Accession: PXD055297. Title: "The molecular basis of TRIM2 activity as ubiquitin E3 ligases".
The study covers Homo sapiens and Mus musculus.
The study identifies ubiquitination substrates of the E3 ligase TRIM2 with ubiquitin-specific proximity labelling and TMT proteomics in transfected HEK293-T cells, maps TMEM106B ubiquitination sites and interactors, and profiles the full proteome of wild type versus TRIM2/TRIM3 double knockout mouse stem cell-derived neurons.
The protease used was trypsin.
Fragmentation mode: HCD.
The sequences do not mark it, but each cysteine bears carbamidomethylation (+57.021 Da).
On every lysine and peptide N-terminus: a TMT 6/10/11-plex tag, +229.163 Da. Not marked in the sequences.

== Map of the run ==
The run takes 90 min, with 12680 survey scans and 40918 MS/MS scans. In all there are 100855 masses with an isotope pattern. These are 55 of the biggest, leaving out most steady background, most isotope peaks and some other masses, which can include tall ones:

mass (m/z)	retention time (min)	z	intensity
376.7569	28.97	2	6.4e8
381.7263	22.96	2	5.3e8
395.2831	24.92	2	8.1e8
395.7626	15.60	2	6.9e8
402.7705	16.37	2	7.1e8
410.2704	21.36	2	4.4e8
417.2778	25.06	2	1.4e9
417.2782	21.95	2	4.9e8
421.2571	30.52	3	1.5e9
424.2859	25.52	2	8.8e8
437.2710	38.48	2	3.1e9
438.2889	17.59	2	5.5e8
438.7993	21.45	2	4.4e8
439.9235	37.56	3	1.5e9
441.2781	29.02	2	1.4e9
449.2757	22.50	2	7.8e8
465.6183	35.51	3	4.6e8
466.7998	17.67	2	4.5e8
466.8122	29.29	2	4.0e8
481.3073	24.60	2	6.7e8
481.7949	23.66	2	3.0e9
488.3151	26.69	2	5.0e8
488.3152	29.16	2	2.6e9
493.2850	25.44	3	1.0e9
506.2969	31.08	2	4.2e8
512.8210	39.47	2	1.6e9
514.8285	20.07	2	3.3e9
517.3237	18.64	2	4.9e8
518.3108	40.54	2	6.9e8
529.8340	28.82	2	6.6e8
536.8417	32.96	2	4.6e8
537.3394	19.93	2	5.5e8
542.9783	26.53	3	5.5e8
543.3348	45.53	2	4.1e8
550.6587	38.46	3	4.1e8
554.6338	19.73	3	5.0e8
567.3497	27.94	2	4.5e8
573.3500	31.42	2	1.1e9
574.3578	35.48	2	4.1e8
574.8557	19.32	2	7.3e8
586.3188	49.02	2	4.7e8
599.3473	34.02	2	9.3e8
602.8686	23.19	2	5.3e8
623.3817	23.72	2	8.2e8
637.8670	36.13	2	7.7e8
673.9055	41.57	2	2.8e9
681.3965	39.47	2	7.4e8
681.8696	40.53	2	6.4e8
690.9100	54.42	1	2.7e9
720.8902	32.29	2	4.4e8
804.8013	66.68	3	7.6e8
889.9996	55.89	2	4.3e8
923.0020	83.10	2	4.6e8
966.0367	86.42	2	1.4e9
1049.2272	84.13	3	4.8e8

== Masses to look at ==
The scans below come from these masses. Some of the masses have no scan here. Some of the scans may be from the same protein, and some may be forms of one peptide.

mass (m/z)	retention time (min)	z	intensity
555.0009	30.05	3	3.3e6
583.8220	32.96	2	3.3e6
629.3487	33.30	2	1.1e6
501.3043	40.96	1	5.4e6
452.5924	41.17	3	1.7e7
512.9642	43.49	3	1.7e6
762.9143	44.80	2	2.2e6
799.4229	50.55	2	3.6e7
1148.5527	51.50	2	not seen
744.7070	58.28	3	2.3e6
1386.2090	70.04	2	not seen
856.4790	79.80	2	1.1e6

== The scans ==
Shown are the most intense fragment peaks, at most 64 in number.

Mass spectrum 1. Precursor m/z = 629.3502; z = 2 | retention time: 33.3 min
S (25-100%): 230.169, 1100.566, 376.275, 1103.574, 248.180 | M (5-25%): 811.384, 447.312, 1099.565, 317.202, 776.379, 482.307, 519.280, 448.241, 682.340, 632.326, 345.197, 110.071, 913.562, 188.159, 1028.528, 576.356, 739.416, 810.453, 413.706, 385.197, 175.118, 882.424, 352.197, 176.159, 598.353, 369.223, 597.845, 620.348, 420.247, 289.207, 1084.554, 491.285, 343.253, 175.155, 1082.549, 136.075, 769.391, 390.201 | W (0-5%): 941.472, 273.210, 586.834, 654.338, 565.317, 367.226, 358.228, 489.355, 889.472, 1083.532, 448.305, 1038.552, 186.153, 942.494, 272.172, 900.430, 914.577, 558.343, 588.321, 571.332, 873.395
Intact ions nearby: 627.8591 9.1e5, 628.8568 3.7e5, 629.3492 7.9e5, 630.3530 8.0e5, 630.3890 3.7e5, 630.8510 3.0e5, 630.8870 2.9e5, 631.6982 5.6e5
Candidate peptides:
#1 SMAYEAK	99%
Protein: Transient receptor potential cation channel subfamily M member 7 (Trpm7, Q923J1)
Ions assigned: 376.275 y1 | 447.312 y2 | 576.356 y3 | 739.416 y4 | 810.453 y5 | 317.202 b1 | 448.241 b2 | 519.280 b3 | 682.340 b4 | 811.384 b5 | 882.424 b6 | 558.343 y3-H2O | 289.207 a1 | 420.247 a2 | 491.285 a3 | 620.348 p-H2O 2+ | 136.075 Imm-Y | 230.169 whole tag

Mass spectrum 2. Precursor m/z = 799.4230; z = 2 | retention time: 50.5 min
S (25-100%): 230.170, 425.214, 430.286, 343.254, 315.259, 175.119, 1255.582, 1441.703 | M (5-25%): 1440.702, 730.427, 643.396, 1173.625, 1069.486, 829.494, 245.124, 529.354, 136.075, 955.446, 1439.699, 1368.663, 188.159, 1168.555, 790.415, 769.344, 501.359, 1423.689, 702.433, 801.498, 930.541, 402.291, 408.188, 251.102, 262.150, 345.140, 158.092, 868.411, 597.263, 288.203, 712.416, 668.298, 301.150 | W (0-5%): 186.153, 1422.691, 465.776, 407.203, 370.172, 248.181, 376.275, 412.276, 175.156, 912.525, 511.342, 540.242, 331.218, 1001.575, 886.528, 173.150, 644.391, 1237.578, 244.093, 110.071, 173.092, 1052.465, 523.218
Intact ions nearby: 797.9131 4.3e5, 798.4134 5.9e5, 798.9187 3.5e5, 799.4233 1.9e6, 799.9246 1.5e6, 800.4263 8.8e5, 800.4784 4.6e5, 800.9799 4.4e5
Candidate peptides:
#1 LSVNSVTAGDYSR	99%
Protein: Translin (Tsn, Q62348)
Ions assigned: 175.119 y1 | 262.150 y2 | 425.214 y3 | 540.242 y4 | 597.263 y5 | 668.298 y6 | 769.344 y7 | 868.411 y8 | 955.446 y9 | 1069.486 y10 | 1168.555 y11 | 1255.582 y12 | 343.254 b1 | 430.286 b2 | 529.354 b3 | 643.396 b4 | 730.427 b5 | 829.494 b6 | 930.541 b7 | 1001.575 b8 | 1173.625 b10 | 158.092 y1-NH3 | 245.124 y2-NH3 | 407.203 y3-H2O | 408.188 y3-NH3 | 523.218 y4-NH3 | 1052.465 y10-NH3 | 1237.578 y12-H2O | 412.276 b2-H2O | 511.342 b3-H2O | 712.416 b5-H2O | 912.525 b7-H2O | 315.259 a1 | 402.291 a2 | 501.359 a3 | 702.433 a5 | 801.498 a6 | 790.415 p-H2O 2+ | 173.092 TA internal | 244.093 AGD internal | 251.102 YS internal | 301.150 SVN internal | 345.140 TAGD internal | 136.075 Imm-Y | 230.170 whole tag

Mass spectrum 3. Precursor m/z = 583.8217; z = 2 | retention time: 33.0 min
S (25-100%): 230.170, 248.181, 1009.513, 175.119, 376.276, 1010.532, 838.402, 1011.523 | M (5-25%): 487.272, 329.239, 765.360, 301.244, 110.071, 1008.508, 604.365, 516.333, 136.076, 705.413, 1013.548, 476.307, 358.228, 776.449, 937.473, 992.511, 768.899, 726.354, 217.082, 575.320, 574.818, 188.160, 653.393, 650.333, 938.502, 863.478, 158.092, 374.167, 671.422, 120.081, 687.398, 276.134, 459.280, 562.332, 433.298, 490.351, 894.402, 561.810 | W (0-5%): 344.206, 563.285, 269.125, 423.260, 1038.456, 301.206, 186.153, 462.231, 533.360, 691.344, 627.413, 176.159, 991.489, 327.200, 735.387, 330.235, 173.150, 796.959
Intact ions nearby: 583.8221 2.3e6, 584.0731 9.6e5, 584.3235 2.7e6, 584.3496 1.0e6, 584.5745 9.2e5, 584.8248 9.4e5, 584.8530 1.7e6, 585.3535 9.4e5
Candidate peptides:
#1 VFQTASER	99%
Protein: MMS19 nucleotide excision repair protein homolog (Mms19, Q9D071)
Ions assigned: 175.119 y1 | 462.231 y4 | 563.285 y5 | 691.344 y6 | 838.402 y7 | 329.239 b1 | 476.307 b2 | 604.365 b3 | 705.413 b4 | 776.449 b5 | 863.478 b6 | 158.092 y1-NH3 | 374.167 y3-NH3 | 687.398 b4-H2O | 301.244 a1 | 574.818 p-H2O 2+ | 120.081 Imm-F | 230.170 whole tag | 575.320 p-H2O 2+ isotope

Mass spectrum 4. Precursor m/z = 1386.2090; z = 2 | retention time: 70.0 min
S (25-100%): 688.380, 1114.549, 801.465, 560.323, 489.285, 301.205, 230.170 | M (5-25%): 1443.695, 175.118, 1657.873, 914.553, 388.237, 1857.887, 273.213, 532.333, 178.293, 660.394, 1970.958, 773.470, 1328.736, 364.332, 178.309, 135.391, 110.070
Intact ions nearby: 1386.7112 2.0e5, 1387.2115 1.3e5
Candidate peptides:
#1 ASTAQILGNNESIEPYTSNIYTR	90%
Protein: Ribonucleoside-diphosphate reductase large subunit (Rrm1, P07742)
Ions assigned: 175.118 y1 | 1114.549 y9 | 1443.695 y12 | 1970.958 y17 | 301.205 b1 | 388.237 b2 | 489.285 b3 | 560.323 b4 | 688.380 b5 | 801.465 b6 | 914.553 b7 | 1657.873 b14 | 273.213 a1 | 773.470 a6 | 230.170 whole tag

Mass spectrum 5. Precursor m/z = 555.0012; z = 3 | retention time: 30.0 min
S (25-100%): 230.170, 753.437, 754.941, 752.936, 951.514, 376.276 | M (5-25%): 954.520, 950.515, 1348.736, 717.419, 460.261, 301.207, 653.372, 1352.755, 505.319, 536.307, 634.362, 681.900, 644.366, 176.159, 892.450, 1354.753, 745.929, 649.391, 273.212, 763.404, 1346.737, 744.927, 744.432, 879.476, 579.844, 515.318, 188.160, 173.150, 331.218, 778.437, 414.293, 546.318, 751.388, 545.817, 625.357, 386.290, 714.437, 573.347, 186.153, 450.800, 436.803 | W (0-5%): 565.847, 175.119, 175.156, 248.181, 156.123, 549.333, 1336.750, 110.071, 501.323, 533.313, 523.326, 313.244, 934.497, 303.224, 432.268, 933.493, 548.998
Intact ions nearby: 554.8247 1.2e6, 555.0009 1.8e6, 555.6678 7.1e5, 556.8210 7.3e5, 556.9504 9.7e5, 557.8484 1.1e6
Candidate peptides:
#1 ALKEEEEK	99%
Protein: Ribonucleoside-diphosphate reductase large subunit (Rrm1, P07742)
Ions assigned: 376.276 y1 | 505.319 y2 | 634.362 y3 | 763.404 y4 | 892.450 y5 | 625.357 y6 2+ | 681.900 y7 2+ | 301.207 b1 | 414.293 b2 | 450.800 b4 2+ | 515.318 b5 2+ | 579.844 b6 2+ | 644.366 b7 2+ | 273.212 a1 | 548.998 p-H2O 3+ | 230.170 whole tag | 549.333 p-H2O 3+ isotope

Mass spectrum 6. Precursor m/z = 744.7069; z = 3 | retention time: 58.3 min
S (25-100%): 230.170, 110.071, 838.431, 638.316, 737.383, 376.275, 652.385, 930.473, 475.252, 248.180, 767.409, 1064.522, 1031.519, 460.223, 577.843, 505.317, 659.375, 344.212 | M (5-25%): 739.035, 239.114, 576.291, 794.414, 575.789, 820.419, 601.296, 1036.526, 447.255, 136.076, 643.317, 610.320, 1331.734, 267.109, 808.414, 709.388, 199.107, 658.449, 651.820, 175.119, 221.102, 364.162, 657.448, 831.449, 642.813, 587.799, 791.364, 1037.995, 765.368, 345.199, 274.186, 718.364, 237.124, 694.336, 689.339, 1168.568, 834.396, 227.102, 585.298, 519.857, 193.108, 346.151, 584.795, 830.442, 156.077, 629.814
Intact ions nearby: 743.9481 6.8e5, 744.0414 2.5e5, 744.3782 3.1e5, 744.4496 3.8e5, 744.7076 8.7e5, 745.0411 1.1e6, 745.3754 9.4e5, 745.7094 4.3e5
Candidate peptides:
#1 NMYVTPEHTYDFEK	99%
Protein: Ribonucleoside-diphosphate reductase large subunit (Rrm1, P07742)
Ions assigned: 376.275 y1 | 505.317 y2 | 652.385 y3 | 767.409 y4 | 930.473 y5 | 1031.519 y6 | 584.795 y7 2+ | 344.212 b1 | 475.252 b2 | 638.316 b3 | 737.383 b4 | 838.431 b5 | 1064.522 b7 | 601.296 b8 2+ | 651.820 b9 2+ | 575.789 y7-H2O 2+ | 820.419 b5-H2O | 642.813 b9-H2O 2+ | 447.255 a2 | 610.320 a3 | 709.388 a4 | 1036.526 a7 | 739.035 p-NH3 3+ | 199.107 TP internal | 221.102 HT-H2O internal | 227.102 PE internal | 239.114 HT internal | 267.109 EH internal | 346.151 PEH-H2O internal | 364.162 PEH internal | 110.071 Imm-H | 136.076 Imm-Y | 230.170 whole tag | 576.291 y7-H2O 2+ isotope | 585.298 y7 2+ isotope | 643.317 b9-H2O 2+ isotope

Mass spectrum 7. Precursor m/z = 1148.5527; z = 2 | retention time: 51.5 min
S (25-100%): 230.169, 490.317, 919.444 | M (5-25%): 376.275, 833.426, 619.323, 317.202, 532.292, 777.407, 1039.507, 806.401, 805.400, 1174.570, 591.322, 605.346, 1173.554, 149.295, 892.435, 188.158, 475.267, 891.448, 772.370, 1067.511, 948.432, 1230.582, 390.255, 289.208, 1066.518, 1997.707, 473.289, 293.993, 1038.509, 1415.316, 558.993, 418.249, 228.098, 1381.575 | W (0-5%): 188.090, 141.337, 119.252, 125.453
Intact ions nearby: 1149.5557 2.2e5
Candidate peptides:
#1 STGGSWNFGPQDNNDNK	99%
Protein: Trinucleotide repeat-containing gene 6B protein (Tnrc6b, Q8BKI2)
Ions assigned: 376.275 y1 | 490.317 y2 | 605.346 y3 | 833.426 y5 | 1173.554 y8 | 1230.582 y9 | 317.202 b1 | 418.249 b2 | 475.267 b3 | 532.292 b4 | 619.323 b5 | 805.400 b6 | 919.444 b7 | 1066.518 b8 | 473.289 y2-NH3 | 289.208 a1 | 390.255 a2 | 777.407 a6 | 891.448 a7 | 230.169 whole tag | 806.401 b6 isotope

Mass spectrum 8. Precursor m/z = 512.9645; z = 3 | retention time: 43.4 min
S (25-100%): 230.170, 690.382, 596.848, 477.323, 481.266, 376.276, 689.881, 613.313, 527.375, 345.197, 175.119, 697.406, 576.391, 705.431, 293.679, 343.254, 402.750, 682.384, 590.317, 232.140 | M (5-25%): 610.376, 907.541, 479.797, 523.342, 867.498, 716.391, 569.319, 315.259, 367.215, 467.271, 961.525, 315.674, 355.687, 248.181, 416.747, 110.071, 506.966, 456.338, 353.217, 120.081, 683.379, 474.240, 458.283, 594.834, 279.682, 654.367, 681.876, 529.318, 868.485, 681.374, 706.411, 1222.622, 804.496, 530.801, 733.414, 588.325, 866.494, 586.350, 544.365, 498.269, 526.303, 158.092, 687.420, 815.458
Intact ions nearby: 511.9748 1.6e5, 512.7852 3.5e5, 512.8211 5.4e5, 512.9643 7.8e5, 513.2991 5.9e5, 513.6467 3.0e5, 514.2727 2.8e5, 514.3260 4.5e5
Candidate peptides:
#1 DERPLSSFK	95%
Protein: MMS19 nucleotide excision repair protein homolog (Mms19, Q9D071)
Ions assigned: 376.276 y1 | 523.342 y2 | 610.376 y3 | 697.406 y4 | 907.541 y6 | 596.848 y8 2+ | 345.197 b1 | 474.240 b2 | 315.674 b3 2+ | 613.313 b3-NH3 | 355.687 b4-NH3 2+ | 506.966 p-H2O 3+ | 120.081 Imm-F | 230.170 whole tag

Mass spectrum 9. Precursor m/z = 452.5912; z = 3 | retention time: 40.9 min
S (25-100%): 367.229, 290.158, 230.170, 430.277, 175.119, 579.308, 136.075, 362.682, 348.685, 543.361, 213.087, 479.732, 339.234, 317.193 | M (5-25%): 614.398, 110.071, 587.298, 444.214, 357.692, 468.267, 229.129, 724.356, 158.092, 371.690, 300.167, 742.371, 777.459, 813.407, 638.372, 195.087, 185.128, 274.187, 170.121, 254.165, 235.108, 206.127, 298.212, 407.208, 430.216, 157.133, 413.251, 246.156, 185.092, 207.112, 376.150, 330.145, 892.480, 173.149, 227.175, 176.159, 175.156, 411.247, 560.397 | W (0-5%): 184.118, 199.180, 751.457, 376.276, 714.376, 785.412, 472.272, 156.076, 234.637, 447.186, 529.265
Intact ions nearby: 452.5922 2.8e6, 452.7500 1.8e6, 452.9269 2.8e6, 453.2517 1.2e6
Candidate peptides:
#1 HPDYAILAAR	99%
Protein: Ribonucleoside-diphosphate reductase large subunit (Rrm1, P07742)
Ions assigned: 175.119 y1 | 246.156 y2 | 317.193 y3 | 430.277 y4 | 543.361 y5 | 614.398 y6 | 777.459 y7 | 892.480 y8 | 367.229 b1 | 184.118 b1 2+ | 579.308 b3 | 290.158 b3 2+ | 742.371 b4 | 371.690 b4 2+ | 813.407 b5 | 407.208 b5 2+ | 158.092 y1-NH3 | 229.129 y2-NH3 | 300.167 y3-NH3 | 413.251 y4-NH3 | 724.356 b4-H2O | 362.682 b4-H2O 2+ | 339.234 a1 | 714.376 a4 | 785.412 a5 | 157.133 AI-CO internal | 185.092 PD-CO internal | 185.128 AI internal | 199.180 IL-CO internal | 207.112 YA-CO internal | 213.087 PD internal | 227.175 IL internal | 235.108 YA internal | 298.212 AIL internal | 376.150 PDY internal | 447.186 PDYA internal | 110.071 Imm-H | 136.075 Imm-Y | 230.170 whole tag
Further peaks fit a co-eluting peptide: NQDHYAVLGLGHVR (4+, m/z 452.75): 274.187 y2 | 411.247 y3 | 468.267 y4 | 472.272 b2 | 587.298 b3 | 638.372 y6 | 751.457 y7

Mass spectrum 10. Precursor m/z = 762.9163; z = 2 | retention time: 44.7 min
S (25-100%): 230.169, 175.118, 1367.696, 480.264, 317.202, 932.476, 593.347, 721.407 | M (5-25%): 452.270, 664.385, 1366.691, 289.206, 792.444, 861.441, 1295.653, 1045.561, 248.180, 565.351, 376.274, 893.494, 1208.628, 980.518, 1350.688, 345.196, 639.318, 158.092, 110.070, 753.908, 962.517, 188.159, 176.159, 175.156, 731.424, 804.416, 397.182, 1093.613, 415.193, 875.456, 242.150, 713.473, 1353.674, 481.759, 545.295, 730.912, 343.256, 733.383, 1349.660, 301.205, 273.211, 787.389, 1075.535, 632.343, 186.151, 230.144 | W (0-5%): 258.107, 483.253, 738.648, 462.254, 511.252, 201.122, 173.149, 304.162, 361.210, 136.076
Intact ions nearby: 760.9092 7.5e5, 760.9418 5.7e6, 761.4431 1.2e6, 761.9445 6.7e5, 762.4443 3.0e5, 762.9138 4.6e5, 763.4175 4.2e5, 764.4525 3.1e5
Candidate peptides:
#1 SYIAGATSLQER	99%
Protein: Major facilitator superfamily domain-containing protein 8 (Mfsd8, Q8BH31)
Ions assigned: 175.118 y1 | 304.162 y2 | 545.295 y4 | 632.343 y5 | 733.383 y6 | 804.416 y7 | 861.441 y8 | 932.476 y9 | 1045.561 y10 | 1208.628 y11 | 317.202 b1 | 480.264 b2 | 593.347 b3 | 664.385 b4 | 721.407 b5 | 792.444 b6 | 893.494 b7 | 980.518 b8 | 1093.613 b9 | 1350.688 b11 | 158.092 y1-NH3 | 415.193 y3-NH3 | 787.389 y7-NH3 | 462.254 b2-H2O | 962.517 b8-H2O | 289.206 a1 | 452.270 a2 | 565.351 a3 | 753.908 p-H2O 2+ | 201.122 SL internal | 242.150 LQ internal | 258.107 QE internal | 136.076 Imm-Y | 230.169 whole tag

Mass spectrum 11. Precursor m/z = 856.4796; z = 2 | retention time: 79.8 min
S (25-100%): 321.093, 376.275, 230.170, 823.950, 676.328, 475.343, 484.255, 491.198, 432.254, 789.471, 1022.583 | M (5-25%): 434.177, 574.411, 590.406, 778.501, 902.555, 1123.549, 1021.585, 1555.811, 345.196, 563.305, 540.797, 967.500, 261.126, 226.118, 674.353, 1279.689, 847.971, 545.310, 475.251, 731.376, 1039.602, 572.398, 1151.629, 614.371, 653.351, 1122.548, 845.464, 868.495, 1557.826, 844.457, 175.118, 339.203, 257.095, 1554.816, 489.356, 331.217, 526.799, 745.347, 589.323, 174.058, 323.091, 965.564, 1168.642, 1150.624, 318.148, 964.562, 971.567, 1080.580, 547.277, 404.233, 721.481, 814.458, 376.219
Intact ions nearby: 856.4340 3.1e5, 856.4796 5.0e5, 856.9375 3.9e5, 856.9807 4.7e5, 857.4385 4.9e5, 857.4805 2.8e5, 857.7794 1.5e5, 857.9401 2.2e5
Candidate peptides:
#1 DSIEGIYDTLK	99%
Protein: Ribonucleoside-diphosphate reductase large subunit (Rrm1, P07742)
Ions assigned: 376.275 y1 | 489.356 y2 | 590.406 y3 | 868.495 y5 | 345.196 b1 | 545.310 b3 | 674.353 b4 | 731.376 b5 | 844.457 b6 | 1122.548 b8 | 572.398 y3-H2O | 1150.624 y8-NH3 | 404.233 a2 | 847.971 p-NH3 2+ | 230.170 whole tag | 845.464 b6 isotope | 1151.629 y8-NH3 isotope

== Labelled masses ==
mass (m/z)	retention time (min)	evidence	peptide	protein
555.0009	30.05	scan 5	ALKEEEEK	Rrm1
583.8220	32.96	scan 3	VFQTASER	Mms19
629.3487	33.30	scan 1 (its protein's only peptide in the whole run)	SMAYEAK	Trpm7 (rests on one peptide)
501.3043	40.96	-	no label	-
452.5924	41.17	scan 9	HPDYAILAAR	Rrm1
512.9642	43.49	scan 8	DERPLSSFK	Mms19
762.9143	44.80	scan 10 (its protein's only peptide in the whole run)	SYIAGATSLQER	Mfsd8 (rests on one peptide)
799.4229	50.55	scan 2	LSVNSVTAGDYSR	Tsn
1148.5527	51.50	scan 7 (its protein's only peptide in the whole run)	STGGSWNFGPQDNNDNK	Tnrc6b (rests on one peptide)
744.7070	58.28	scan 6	NMYVTPEHTYDFEK	Rrm1
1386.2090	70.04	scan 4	ASTAQILGNNESIEPYTSNIYTR	Rrm1
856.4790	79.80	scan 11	DSIEGIYDTLK	Rrm1

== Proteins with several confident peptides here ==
- Scans 3 and 8: 2 peptides of MMS19 nucleotide excision repair protein homolog (Mms19, Q9D071). These scans cover residues 310-317 and 434-442 of its 1031 residues.
- Scans 4, 5, 6, 9 and 11: 5 peptides of Ribonucleoside-diphosphate reductase large subunit (Rrm1, P07742). These scans cover residues 71-80, 226-236, 452-465, 605-627 and 763-770 of its 792 residues.